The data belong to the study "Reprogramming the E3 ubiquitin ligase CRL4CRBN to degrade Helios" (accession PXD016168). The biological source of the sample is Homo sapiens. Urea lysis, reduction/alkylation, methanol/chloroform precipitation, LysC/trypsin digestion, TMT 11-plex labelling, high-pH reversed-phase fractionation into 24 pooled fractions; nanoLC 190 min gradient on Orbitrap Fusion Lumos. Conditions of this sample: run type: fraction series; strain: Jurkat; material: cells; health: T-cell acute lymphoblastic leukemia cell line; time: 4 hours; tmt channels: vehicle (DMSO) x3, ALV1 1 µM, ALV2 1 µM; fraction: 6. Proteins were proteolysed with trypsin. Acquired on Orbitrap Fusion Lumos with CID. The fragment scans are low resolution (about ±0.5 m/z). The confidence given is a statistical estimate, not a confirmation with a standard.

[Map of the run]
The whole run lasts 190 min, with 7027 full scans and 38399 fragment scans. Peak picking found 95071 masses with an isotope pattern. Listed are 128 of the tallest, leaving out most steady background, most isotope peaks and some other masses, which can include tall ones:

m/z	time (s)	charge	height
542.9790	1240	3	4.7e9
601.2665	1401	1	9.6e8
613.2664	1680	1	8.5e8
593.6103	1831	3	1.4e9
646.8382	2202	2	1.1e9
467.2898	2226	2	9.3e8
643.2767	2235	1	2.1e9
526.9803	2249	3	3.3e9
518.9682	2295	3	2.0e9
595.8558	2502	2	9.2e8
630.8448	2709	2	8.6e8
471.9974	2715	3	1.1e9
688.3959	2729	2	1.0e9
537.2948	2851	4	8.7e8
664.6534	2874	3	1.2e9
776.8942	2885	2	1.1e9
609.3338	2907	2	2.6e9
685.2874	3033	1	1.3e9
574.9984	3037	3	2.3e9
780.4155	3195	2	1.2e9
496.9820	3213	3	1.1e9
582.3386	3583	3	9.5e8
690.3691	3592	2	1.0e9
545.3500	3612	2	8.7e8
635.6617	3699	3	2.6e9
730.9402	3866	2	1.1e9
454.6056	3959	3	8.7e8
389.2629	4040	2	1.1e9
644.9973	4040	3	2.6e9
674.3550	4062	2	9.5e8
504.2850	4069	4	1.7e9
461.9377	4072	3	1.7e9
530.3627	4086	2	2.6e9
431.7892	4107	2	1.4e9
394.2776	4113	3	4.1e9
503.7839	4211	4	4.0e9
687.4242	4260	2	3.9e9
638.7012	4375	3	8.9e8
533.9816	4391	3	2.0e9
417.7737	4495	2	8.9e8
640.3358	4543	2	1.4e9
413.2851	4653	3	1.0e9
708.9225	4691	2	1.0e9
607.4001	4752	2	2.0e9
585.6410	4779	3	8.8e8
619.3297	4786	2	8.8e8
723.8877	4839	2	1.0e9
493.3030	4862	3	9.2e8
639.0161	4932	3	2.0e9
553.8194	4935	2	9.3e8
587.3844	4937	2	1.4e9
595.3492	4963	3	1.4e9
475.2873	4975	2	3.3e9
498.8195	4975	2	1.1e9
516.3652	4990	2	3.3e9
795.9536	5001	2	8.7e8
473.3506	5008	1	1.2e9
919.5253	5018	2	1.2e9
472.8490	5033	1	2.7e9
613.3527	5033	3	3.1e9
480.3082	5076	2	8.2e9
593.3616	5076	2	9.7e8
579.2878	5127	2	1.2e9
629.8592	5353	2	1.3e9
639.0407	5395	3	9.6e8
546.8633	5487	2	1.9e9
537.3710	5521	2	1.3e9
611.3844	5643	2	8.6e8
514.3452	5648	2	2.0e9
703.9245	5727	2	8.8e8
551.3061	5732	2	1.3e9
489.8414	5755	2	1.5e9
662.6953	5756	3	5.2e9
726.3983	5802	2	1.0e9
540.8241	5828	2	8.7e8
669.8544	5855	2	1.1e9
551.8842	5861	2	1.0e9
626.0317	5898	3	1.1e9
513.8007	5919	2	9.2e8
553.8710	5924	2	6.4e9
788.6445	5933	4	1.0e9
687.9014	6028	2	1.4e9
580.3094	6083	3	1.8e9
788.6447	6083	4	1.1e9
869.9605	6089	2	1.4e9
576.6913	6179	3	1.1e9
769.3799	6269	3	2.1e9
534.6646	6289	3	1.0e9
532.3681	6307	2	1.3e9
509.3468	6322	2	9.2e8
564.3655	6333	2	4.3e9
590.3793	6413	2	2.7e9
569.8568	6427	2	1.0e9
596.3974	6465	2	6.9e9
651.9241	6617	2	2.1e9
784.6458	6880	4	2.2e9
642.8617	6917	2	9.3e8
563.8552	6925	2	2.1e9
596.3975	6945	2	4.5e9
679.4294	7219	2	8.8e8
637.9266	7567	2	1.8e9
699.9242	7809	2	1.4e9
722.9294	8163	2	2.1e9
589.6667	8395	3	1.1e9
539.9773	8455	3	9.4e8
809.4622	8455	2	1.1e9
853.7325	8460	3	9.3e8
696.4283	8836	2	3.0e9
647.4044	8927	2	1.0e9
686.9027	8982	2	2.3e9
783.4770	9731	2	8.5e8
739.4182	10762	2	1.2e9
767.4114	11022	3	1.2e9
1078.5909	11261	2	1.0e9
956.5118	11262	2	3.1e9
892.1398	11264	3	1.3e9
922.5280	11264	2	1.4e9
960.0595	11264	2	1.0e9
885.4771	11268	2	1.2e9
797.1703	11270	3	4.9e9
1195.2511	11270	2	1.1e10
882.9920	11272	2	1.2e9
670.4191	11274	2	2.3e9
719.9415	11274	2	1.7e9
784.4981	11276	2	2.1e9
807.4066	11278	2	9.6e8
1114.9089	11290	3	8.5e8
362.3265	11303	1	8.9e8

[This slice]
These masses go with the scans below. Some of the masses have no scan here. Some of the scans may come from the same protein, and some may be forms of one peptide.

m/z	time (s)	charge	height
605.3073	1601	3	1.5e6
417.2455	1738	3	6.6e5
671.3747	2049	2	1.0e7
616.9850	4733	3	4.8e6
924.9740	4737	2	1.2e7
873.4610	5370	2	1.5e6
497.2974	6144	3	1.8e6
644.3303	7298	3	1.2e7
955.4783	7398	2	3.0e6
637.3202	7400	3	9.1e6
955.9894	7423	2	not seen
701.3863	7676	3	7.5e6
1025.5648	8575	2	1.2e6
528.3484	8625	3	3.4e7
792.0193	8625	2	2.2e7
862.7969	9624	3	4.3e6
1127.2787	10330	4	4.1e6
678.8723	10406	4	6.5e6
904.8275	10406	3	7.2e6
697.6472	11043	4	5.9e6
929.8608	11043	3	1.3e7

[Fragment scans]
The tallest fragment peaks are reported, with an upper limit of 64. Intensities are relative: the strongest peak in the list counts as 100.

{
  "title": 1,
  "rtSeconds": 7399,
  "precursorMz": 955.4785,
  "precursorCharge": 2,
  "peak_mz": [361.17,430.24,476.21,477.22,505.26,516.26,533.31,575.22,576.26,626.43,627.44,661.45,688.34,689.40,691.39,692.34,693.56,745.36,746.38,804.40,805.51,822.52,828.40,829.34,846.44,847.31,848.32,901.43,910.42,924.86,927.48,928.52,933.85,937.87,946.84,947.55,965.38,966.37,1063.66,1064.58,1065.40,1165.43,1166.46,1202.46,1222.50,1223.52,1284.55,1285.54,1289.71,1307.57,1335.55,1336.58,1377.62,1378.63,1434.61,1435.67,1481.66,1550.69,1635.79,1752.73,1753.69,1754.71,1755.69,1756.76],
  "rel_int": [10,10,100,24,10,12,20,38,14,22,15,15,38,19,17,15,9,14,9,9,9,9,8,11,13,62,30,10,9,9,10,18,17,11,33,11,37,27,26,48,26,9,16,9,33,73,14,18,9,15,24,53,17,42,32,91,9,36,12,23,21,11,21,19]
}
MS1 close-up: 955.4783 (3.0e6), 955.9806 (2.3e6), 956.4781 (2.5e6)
Marked peaks: 533.31 is y4+; 965.38 is y9+; 1064.58 is y10+; 1165.43 is y11+; 1222.50 is y12+; 1335.55 is y13+; 1434.61 is y14+; 361.17 is b1+; 476.21 is b2+; 575.22 is b3+; 688.34 is b4+; 745.36 is b5+; 846.44 is b6+; 1377.62 is b12+; 516.26 is y4-NH3+; 804.40 is y7-NH3+; 828.40 is b6-H2O+; 927.48 is b7-H2O+; 946.84 is precursor-H2O++; 477.22 is b2+ M+1; 576.26 is b3+ M+1; 689.40 is b4+ M+1; 966.37 is y9+ M+1; 1065.40 is y10+ M+1
Peptide: [TMT6plex]-MDVLGTVGSC[Carbamidomethyl]GAPNFR (prob. 99%)

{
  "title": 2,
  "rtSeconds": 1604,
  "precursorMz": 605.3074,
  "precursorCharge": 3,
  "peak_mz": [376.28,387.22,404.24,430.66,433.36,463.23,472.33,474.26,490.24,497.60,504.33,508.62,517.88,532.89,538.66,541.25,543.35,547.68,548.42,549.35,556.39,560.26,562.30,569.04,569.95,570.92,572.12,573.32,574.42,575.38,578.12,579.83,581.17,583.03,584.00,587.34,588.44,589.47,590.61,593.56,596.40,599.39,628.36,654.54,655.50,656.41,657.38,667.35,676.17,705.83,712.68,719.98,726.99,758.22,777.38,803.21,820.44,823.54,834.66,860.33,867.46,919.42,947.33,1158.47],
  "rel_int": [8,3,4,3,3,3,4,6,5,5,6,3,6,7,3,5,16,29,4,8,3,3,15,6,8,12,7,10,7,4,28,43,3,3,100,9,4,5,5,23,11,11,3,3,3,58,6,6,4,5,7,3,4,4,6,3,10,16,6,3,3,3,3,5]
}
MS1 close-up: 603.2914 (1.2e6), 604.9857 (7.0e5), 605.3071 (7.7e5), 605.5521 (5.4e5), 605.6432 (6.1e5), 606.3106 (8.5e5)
Marked peaks: 404.24 is y3+; 541.25 is y4+; 803.21 is y6+; 860.33 is y7+; 430.66 is y7++; 947.33 is y8+; 474.26 is y8++; 472.33 is b2+; 543.35 is b3+; 867.46 is b6+; 820.44 is b13++; 570.92 is b9-H2O++ or y10-H2O++; 579.83 is y10++ or b9++; 656.41 is y5+ or b4+; 599.39 is precursor-H2O+++
Peptide: [TMT6plex]-LEAIPNSGM[Oxidation]DHTQR (prob. 99%)

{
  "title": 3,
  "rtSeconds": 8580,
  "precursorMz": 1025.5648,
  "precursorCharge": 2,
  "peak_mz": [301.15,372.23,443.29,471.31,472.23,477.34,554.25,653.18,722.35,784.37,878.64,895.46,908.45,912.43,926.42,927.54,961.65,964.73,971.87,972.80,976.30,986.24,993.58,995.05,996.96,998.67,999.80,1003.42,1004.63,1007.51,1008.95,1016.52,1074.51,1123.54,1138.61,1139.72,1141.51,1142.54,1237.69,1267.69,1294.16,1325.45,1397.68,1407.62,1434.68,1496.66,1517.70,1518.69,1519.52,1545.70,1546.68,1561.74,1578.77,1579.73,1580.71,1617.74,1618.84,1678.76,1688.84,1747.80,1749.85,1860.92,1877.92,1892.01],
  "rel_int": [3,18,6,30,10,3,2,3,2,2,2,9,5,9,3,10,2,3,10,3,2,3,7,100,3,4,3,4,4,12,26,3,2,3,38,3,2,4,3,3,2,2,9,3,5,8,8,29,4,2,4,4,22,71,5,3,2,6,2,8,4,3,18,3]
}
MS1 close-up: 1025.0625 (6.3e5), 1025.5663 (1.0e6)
Marked peaks: 927.54 is y6+; 1138.61 is y8+; 1237.69 is y9+; 1397.68 is y10+; 1496.66 is y11+; 554.25 is b5+; 912.43 is b8+; 1123.54 is b10+; 1545.70 is b14+; 895.46 is b8-NH3+; 1517.70 is a14+; 1016.52 is precursor-H2O++; 1139.72 is y8+ M+1
Peptide: NNVLIVC[Carbamidomethyl]VPNPPIDEK[TMT6plex] (prob. 80%)

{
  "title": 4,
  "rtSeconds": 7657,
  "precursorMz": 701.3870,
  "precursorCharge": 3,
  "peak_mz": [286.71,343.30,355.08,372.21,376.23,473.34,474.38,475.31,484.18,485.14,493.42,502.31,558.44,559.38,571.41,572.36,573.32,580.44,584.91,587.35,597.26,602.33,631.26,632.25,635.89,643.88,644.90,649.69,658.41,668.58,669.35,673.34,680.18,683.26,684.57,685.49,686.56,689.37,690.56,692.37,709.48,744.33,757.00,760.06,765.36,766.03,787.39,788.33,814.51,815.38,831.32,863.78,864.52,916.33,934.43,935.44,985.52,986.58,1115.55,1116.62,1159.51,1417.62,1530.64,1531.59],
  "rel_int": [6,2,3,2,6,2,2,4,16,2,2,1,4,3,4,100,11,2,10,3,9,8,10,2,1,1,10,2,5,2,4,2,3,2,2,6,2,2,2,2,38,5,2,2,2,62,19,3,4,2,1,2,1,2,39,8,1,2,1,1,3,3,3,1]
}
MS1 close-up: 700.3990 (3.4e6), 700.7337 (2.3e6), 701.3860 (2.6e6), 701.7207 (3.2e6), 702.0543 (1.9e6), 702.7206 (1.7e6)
Marked peaks: 376.23 is y1+; 475.31 is y2+; 572.36 is y3+; 286.71 is y3++; 685.49 is y4+; 343.30 is y4++; 814.51 is y5+; 584.91 is y8++; 587.35 is b3+; 787.39 is b5+; 934.43 is b6+; 1159.51 is b8+; 644.90 is b9++; 1417.62 is b10+; 709.48 is b10++; 1530.64 is b11+; 766.03 is b11++; 571.41 is b8-H2O++; 757.00 is b11-H2O++; 573.32 is y3+ M+1; 686.56 is y4+ M+1; 788.33 is b5+ M+1; 815.38 is y5+ M+1; 935.44 is b6+ M+1; 1531.59 is b11+ M+1
Peptide: [TMT6plex]-EEVAEFPQEELPVK[TMT6plex] (prob. 99%)

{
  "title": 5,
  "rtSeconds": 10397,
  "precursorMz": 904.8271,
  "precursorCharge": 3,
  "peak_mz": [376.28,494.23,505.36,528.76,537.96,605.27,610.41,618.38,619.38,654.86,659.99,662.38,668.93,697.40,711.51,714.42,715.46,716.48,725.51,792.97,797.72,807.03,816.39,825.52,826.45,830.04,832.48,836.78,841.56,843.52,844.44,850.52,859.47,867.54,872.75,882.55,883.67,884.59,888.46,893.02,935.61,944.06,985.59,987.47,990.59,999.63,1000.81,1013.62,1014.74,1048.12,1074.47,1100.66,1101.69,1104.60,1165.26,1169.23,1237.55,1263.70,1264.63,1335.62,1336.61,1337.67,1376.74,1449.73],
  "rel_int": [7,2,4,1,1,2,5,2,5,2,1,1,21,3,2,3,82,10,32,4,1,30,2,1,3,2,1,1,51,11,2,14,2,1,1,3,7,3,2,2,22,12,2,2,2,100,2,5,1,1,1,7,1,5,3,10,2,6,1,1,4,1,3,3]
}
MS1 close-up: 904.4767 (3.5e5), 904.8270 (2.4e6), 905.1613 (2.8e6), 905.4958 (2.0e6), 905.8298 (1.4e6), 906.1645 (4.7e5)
Marked peaks: 376.28 is y1+; 505.36 is y2+; 715.46 is y4+; 843.52 is y5+; 1013.62 is y7+; 1100.66 is y8+; 1263.70 is y9+; 1376.74 is y10+; 1237.55 is b8+; 619.38 is b8++; 1336.61 is b9+; 668.93 is b9++; 1449.73 is b10+; 725.51 is b10++; 807.03 is b11++; 850.52 is b12++; 935.61 is b14++; 999.63 is b15++; 1104.60 is b17++; 1169.23 is b18++; 697.40 is y4-H2O+; 826.45 is y5-NH3+; 882.55 is y6-H2O+; 841.56 is b12-H2O++; 990.59 is b15-H2O++; 716.48 is y4+ M+1; 844.44 is y5+ M+1; 1014.74 is y7+ M+1; 1101.69 is y8+ M+1; 1264.63 is y9+ M+1; 1337.67 is b9+ M+1
Peptide: [TMT6plex]-YTDHLQSYVIYSLGQPLEK[TMT6plex] (prob. 99%)

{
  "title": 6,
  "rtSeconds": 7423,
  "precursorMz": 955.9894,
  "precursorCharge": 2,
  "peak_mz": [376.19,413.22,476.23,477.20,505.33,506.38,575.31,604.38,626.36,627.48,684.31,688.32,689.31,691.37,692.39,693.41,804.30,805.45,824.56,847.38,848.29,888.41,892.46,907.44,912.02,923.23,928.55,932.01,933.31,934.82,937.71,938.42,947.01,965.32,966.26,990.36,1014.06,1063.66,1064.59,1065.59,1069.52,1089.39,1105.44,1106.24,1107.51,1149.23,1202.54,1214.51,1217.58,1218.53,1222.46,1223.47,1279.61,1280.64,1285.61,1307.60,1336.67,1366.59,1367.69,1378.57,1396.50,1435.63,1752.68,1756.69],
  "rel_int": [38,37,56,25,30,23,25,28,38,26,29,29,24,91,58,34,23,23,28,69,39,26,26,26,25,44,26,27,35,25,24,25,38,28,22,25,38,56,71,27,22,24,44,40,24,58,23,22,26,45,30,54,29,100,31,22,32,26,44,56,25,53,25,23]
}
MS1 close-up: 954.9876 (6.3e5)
Marked peaks: 1223.47 is y12+; 1336.67 is y13+; 1435.63 is y14+; 476.23 is b2+; 575.31 is b3+; 688.32 is b4+; 1089.39 is b9+; 804.30 is y7-H2O+; 947.01 is precursor-H2O++; 477.20 is b2+ M+1
Peptide: [TMT6plex]-MDVLGTVGSC[Carbamidomethyl]GAPN[Deamidated]FR (prob. 30%); [TMT6plex]-MDVLGTVGSC[Carbamidomethyl]GAPNFR isolated at M+1 (prob. 25%)

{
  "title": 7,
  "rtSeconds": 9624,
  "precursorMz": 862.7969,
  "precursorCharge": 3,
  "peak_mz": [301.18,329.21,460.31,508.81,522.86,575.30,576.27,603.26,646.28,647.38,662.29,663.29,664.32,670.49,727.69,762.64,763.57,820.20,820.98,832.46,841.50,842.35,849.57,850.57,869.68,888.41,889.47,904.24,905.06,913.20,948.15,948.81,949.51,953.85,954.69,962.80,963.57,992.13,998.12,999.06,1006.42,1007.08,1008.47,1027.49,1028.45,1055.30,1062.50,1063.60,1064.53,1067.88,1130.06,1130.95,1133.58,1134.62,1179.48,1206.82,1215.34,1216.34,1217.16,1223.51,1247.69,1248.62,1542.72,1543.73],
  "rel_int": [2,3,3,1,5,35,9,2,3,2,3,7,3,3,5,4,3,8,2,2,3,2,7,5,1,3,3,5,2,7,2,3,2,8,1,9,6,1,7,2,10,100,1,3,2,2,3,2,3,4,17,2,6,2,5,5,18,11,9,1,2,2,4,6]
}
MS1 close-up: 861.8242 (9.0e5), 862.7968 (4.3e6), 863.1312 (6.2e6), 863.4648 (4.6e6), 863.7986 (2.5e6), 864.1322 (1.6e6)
Marked peaks: 663.29 is y5+; 849.57 is y7+; 1062.50 is y9+; 1133.58 is y10+; 1247.69 is y11+; 1542.72 is y14+; 1006.42 is y18++; 1130.06 is y20++; 329.21 is b1+; 460.31 is b2+; 575.30 is b3+; 662.29 is b4+; 888.41 is b6+; 670.49 is b10++; 727.69 is b11++; 820.20 is b13++; 913.20 is b15++; 1067.88 is b18++; 1206.82 is b20++; 646.28 is y5-NH3+; 1027.49 is b7-NH3+; 301.18 is a1+; 962.80 is b16++ or y17++; 576.27 is b3+ M+1; 664.32 is y5+ M+1; 1028.45 is b7-NH3+ M+1; 1063.60 is y9+ M+1; 1134.62 is y10+ M+1
Peptide: [TMT6plex]-VMDSPERPVVNANVSVPLMFR (prob. 99%)

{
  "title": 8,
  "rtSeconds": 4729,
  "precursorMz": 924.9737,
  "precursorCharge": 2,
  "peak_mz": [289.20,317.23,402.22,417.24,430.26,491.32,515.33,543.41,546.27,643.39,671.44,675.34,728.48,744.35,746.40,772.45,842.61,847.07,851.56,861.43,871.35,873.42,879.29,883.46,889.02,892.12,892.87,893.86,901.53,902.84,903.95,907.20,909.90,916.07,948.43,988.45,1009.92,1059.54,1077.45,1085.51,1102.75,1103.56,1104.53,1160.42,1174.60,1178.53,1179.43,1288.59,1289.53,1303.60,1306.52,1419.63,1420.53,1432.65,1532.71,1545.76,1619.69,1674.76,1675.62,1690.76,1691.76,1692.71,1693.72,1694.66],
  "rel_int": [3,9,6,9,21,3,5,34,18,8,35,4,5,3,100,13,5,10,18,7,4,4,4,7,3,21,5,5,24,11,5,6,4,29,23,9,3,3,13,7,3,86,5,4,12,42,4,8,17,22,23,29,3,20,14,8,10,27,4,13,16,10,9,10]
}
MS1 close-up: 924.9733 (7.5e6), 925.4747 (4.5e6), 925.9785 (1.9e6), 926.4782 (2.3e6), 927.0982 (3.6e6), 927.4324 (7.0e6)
Marked peaks: 417.24 is y3+; 546.27 is y4+; 675.34 is y5+; 746.40 is y6+; 861.43 is y7+; 948.43 is y8+; 1077.45 is y9+; 1178.53 is y10+; 1306.52 is y11+; 1419.63 is y12+; 1532.71 is y13+; 317.23 is b1+; 430.26 is b2+; 543.41 is b3+; 671.44 is b4+; 772.45 is b5+; 901.53 is b6+; 988.45 is b7+; 1103.56 is b8+; 1174.60 is b9+; 1303.60 is b10+; 1432.65 is b11+; 1545.76 is b12+; 1674.76 is b13+; 728.48 is y6-H2O+; 1059.54 is y9-H2O+; 1160.42 is y10-H2O+; 1288.59 is y11-H2O+; 1289.53 is y11-NH3+; 883.46 is b6-H2O+; 1085.51 is b8-H2O+; 289.20 is a1+; 402.22 is a2+; 515.33 is a3+; 643.39 is a4+; 744.35 is a5+; 873.42 is a6+; 916.07 is precursor-H2O++; 1104.53 is b8+ M+1; 1179.43 is y10+ M+1; 1420.53 is y12+ M+1; 1675.62 is b13+ M+1
Peptide: [TMT6plex]-SLLQTESDAEELER (prob. 99%)

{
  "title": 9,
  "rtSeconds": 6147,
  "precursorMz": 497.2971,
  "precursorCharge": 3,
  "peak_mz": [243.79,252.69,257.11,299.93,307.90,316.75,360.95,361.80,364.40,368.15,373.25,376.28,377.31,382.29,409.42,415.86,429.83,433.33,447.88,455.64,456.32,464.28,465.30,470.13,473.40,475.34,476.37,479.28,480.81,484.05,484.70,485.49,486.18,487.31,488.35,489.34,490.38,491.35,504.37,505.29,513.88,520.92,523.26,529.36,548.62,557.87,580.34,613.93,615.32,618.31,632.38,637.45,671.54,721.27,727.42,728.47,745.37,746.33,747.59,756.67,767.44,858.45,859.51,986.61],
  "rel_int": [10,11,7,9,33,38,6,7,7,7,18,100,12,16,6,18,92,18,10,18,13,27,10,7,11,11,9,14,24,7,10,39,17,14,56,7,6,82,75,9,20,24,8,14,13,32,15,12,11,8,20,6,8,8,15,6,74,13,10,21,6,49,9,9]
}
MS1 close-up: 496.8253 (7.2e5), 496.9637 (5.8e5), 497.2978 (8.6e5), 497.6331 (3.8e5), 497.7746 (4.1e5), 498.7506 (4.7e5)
Marked peaks: 376.28 is y1+; 504.37 is y2+; 252.69 is y2++; 632.38 is y3+; 316.75 is y3++; 529.36 is b2+; 858.45 is b5+; 429.83 is b5++; 986.61 is b6+; 557.87 is b7++; 615.32 is y3-NH3+; 727.42 is b4-H2O+; 484.70 is b6-H2O++; 373.25 is y4++ or b4++; 745.37 is b4+ or y4+; 491.35 is precursor-H2O+++; 377.31 is y1+ M+1; 505.29 is y2+ M+1; 859.51 is b5+ M+1
Peptide: [TMT6plex]-LWTDIQQK[TMT6plex] (prob. 98%)

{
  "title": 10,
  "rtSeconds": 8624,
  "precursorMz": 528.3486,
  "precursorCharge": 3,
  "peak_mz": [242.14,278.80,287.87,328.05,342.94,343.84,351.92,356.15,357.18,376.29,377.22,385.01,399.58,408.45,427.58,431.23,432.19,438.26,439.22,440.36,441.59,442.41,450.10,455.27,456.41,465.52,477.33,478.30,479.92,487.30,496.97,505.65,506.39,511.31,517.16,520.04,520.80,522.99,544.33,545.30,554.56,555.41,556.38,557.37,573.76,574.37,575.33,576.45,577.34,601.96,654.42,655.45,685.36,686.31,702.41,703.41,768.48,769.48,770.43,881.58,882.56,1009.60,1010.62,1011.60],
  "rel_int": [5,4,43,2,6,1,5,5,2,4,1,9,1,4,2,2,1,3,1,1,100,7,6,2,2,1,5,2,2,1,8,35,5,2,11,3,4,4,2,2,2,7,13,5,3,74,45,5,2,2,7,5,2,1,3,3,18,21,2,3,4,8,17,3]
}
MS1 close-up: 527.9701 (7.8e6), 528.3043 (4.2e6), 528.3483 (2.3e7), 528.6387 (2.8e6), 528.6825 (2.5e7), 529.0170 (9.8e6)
Marked peaks: 376.29 is y1+; 477.33 is y2+; 574.37 is y3+; 287.87 is y3++; 702.41 is y4+; 408.45 is y5++; 555.41 is b3+; 654.42 is b4+; 768.48 is b5+; 385.01 is b5++; 881.58 is b6+; 441.59 is b6++; 1009.60 is b7+; 505.65 is b7++; 556.38 is y3-H2O+; 1010.62 is y7-H2O+; 377.22 is y1+ M+1; 478.30 is y2+ M+1
Peptide: [TMT6plex]-LVIVNLQPTK[TMT6plex] (prob. 99%)

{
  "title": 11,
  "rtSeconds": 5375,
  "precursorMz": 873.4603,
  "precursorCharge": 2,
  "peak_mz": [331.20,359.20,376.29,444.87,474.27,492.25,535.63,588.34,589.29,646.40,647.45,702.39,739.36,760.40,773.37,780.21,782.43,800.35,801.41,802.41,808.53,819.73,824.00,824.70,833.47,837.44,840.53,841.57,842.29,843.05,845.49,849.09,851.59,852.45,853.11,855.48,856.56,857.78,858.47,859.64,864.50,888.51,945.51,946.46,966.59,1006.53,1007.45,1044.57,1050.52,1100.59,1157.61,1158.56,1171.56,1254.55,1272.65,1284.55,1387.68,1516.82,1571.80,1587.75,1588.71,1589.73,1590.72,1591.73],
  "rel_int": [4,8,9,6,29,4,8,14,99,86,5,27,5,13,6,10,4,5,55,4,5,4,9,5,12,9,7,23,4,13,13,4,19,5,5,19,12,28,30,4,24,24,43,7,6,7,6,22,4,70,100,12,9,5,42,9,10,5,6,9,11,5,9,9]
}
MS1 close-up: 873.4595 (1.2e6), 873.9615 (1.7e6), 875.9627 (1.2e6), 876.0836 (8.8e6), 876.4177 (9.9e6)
Marked peaks: 646.40 is y6+; 858.47 is y8+; 945.51 is y9+; 1044.57 is y10+; 1157.61 is y11+; 1272.65 is y12+; 1387.68 is y13+; 359.20 is b1+; 474.27 is b2+; 589.29 is b3+; 702.39 is b4+; 801.41 is b5+; 888.51 is b6+; 1100.59 is b8+; 1171.56 is b9+; 1284.55 is b10+; 1571.80 is b13+; 840.53 is y8-H2O+; 331.20 is a1+; 773.37 is a5+; 864.50 is precursor-H2O++; 647.45 is y6+ M+1; 802.41 is b5+ M+1; 859.64 is y8+ M+1; 946.46 is y9+ M+1; 1158.56 is y11+ M+1
Peptide: [TMT6plex]-EDDLVSPDALSTVR (prob. 99%)

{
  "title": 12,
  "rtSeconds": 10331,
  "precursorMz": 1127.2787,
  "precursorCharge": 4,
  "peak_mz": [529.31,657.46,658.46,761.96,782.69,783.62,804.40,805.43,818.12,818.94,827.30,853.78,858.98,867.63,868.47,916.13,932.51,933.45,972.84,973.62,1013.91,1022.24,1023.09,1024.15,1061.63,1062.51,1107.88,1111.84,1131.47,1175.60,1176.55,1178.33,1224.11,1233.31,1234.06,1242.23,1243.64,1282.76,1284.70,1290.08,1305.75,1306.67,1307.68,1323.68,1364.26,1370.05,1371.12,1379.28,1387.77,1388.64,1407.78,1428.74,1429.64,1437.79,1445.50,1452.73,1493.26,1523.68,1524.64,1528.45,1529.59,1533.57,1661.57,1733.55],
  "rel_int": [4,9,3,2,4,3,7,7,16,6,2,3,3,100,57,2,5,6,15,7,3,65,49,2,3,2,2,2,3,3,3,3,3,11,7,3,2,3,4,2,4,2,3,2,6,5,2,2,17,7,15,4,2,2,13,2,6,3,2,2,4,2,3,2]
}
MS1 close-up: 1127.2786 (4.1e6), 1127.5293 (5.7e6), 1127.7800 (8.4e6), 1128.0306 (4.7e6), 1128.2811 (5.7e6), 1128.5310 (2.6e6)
Marked peaks: 529.31 is y4+; 657.46 is y5+; 804.40 is y6+; 932.51 is y7+; 1175.60 is y9+; 761.96 is y12++; 1131.47 is b8+; 818.12 is b13++; 1733.55 is b14+; 867.63 is b14++; 972.84 is b16++; 1022.24 is b17++; 1242.23 is b21++; 1407.78 is a11+; 658.46 is y5+ M+1; 1176.55 is y9+ M+1
Peptide: [TMT6plex]-AADDREEDGC[Carbamidomethyl]SQAVPLVPLTEENEEAM[Oxidation]ENEQFQQLLR (prob. 99%)

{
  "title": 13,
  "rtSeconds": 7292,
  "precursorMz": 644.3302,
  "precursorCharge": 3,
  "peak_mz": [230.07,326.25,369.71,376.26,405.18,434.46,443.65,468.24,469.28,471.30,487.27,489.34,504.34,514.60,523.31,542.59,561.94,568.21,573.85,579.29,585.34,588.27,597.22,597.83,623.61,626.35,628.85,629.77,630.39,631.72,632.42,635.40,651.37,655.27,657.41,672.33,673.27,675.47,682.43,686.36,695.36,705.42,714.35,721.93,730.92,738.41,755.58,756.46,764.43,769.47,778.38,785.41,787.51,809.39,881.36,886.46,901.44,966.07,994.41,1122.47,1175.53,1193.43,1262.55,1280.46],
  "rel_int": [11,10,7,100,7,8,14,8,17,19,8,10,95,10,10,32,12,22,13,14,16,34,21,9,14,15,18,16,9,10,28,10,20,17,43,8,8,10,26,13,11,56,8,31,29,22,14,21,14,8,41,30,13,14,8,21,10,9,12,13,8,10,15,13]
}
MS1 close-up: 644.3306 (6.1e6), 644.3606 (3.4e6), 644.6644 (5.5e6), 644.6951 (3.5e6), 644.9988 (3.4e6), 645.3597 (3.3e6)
Marked peaks: 376.26 is y1+; 504.34 is y2+; 651.37 is y3+; 326.25 is y3++; 738.41 is y4+; 369.71 is y4++; 809.39 is y5+; 405.18 is y5++; 469.28 is y6++; 682.43 is y10++; 568.21 is b5+; 655.27 is b6+; 881.36 is b8+; 994.41 is b9+; 1122.47 is b10+; 561.94 is b10++; 1193.43 is b11+; 597.22 is b11++; 1280.46 is b12+; 714.35 is b13++; 778.38 is b14++; 487.27 is y2-NH3+; 1175.53 is b11-H2O+; 588.27 is b11-H2O++; 1262.55 is b12-H2O+; 705.42 is b13-H2O++; 769.47 is b14-H2O++
Peptide: FGSEFSPELQASFQK[TMT6plex] (prob. 99%)

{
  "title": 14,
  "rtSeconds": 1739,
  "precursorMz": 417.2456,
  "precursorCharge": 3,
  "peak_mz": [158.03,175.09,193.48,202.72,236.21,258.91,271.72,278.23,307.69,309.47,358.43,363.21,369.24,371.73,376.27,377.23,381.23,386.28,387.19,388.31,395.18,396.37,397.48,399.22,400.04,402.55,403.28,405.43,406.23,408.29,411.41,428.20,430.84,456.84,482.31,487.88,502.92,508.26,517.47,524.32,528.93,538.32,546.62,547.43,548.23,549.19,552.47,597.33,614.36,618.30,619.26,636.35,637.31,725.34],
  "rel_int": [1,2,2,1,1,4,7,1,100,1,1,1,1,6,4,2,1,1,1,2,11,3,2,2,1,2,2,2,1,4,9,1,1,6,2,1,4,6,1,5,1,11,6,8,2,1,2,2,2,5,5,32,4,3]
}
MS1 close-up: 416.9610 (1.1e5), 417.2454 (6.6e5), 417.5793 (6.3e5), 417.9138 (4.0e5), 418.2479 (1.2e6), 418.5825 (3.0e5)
Marked peaks: 175.09 is y1+; 395.18 is y3+; 508.26 is y4+; 636.35 is y5+; 376.27 is y6++; 307.69 is b3++; 371.73 is b4++; 456.84 is b6++; 538.32 is b7++; 597.33 is b3-NH3+; 411.41 is precursor-H2O+++; 396.37 is y3+ M+1; 637.31 is y5+ M+1
Peptide: [TMT6plex]-RLDQLGYR (prob. 99%)

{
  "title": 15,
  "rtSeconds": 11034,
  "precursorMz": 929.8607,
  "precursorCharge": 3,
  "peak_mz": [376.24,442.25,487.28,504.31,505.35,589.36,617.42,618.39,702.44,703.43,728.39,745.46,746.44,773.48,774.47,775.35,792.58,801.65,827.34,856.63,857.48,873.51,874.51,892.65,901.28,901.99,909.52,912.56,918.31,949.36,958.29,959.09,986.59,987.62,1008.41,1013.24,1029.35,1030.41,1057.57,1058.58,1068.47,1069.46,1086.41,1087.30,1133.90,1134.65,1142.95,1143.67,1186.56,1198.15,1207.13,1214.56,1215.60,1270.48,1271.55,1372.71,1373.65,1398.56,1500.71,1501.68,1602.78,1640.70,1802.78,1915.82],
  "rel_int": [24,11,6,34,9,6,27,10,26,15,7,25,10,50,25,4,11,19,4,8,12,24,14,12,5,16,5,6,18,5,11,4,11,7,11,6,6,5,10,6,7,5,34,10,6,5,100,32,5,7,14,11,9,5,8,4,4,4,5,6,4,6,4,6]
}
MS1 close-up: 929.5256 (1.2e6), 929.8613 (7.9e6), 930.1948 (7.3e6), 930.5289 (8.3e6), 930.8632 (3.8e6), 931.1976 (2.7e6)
Marked peaks: 376.24 is y1+; 504.31 is y2+; 617.42 is y3+; 745.46 is y4+; 873.51 is y5+; 986.59 is y6+; 1057.57 is y7+; 1008.41 is y16++; 442.25 is b2+; 589.36 is b3+; 702.44 is b4+; 773.48 is b5+; 1271.55 is b10+; 1372.71 is b11+; 1500.71 is b12+; 801.65 is b13++; 958.29 is b16++; 1086.41 is b18++; 1142.95 is b19++; 1207.13 is b20++; 487.28 is y2-NH3+; 728.39 is y4-NH3+; 792.58 is b13-H2O++; 892.65 is b15-H2O++; 1013.24 is b17-H2O++; 505.35 is y2+ M+1; 618.39 is y3+ M+1; 703.43 is b4+ M+1; 746.44 is y4+ M+1; 774.47 is b5+ M+1; 874.51 is y5+ M+1; 987.62 is y6+ M+1; 1373.65 is b11+ M+1
Peptide: [TMT6plex]-IVFIAPTDQGTQTEALQQLQK[TMT6plex] (prob. 99%)

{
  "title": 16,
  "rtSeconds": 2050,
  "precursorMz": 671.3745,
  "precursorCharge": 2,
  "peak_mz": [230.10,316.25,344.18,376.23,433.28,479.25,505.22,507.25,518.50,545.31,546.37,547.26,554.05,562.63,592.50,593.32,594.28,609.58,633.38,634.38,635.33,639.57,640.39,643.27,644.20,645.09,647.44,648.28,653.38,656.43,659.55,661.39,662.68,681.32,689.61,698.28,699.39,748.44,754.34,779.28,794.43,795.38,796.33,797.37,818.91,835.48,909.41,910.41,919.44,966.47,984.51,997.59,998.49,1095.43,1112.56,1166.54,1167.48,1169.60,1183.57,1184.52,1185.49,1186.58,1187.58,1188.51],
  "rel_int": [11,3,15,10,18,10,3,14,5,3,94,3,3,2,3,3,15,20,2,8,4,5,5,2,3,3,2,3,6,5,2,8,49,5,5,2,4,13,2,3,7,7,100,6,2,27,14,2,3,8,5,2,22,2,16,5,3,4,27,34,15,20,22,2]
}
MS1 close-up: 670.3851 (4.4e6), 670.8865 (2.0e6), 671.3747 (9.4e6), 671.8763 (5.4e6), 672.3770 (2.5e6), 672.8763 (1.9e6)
Marked peaks: 376.23 is y1+; 433.28 is y2+; 546.37 is y3+; 661.39 is y4+; 748.44 is y5+; 835.48 is y6+; 998.49 is y7+; 344.18 is b1+; 507.25 is b2+; 594.28 is b3+; 681.32 is b4+; 796.33 is b5+; 909.41 is b6+; 966.47 is b7+; 779.28 is b5-NH3+; 316.25 is a1+; 479.25 is a2+; 653.38 is a4+; 662.68 is precursor-H2O++; 547.26 is y3+ M+1; 797.37 is b5+ M+1; 910.41 is b6+ M+1
Peptide: [TMT6plex]-NYSSDLGK[TMT6plex] (prob. 99%)

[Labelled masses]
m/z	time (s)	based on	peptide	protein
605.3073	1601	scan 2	[TMT6plex]-LEAIPNSGM[Oxidation]DHTQR	SLC44A1
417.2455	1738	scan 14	[TMT6plex]-RLDQLGYR	CEP135
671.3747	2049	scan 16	[TMT6plex]-NYSSDLGK[TMT6plex]	TIMELESS
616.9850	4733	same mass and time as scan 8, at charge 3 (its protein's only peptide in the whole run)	[TMT6plex]-SLLQTESDAEELER	CNTRL (rests on one peptide)
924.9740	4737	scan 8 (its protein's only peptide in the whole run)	[TMT6plex]-SLLQTESDAEELER	CNTRL (rests on one peptide)
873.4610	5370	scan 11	[TMT6plex]-EDDLVSPDALSTVR	PALD1
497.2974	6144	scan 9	[TMT6plex]-LWTDIQQK[TMT6plex]	SPICE1
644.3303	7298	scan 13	FGSEFSPELQASFQK[TMT6plex]	Hemoglobin fetal subunit beta (P02081) of Bos taurus (or a close relative), a contaminant
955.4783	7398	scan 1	[TMT6plex]-MDVLGTVGSC[Carbamidomethyl]GAPNFR	PALD1
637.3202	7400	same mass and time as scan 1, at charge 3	[TMT6plex]-MDVLGTVGSC[Carbamidomethyl]GAPNFR	PALD1
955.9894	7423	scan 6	[TMT6plex]-MDVLGTVGSC[Carbamidomethyl]GAPN[Deamidated]FR (only a guess)	PALD1, if the peptide is right
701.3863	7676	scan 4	[TMT6plex]-EEVAEFPQEELPVK[TMT6plex]	SPICE1
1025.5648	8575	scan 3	NNVLIVC[Carbamidomethyl]VPNPPIDEK[TMT6plex] (uncertain)	NUP50, if the peptide is right
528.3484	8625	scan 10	[TMT6plex]-LVIVNLQPTK[TMT6plex]	SIRT6
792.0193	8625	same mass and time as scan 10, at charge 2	[TMT6plex]-LVIVNLQPTK[TMT6plex]	SIRT6
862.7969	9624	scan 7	[TMT6plex]-VMDSPERPVVNANVSVPLMFR	SPICE1
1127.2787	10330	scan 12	[TMT6plex]-AADDREEDGC[Carbamidomethyl]SQAVPLVPLTEENEEAM[Oxidation]ENEQFQQLLR	TIMELESS
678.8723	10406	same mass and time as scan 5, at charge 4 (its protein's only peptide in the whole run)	[TMT6plex]-YTDHLQSYVIYSLGQPLEK[TMT6plex]	EXOC1 (rests on one peptide)
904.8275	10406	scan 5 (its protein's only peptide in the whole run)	[TMT6plex]-YTDHLQSYVIYSLGQPLEK[TMT6plex]	EXOC1 (rests on one peptide)
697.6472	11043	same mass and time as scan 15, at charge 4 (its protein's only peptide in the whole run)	[TMT6plex]-IVFIAPTDQGTQTEALQQLQK[TMT6plex]	MPP1 (rests on one peptide)
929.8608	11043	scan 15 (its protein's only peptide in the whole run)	[TMT6plex]-IVFIAPTDQGTQTEALQQLQK[TMT6plex]	MPP1 (rests on one peptide)

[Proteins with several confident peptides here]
- Scans 1 and 11: 2 peptides of Paladin (PALD1, Q9ULE6). These scans cover residues 109-124 and 486-499 of its 856 residues. Scan 6 may belong here too.
- Scans 4, 7 and 9: 3 peptides of Spindle and centriole-associated protein 1 (SPICE1, Q8N0Z3). These scans cover residues 220-227 and 474-508 of its 855 residues.
- Scans 12 and 16: 2 peptides of Protein timeless homolog (TIMELESS, Q9UNS1). These scans cover residues 306-313 and 1029-1065 of its 1208 residues.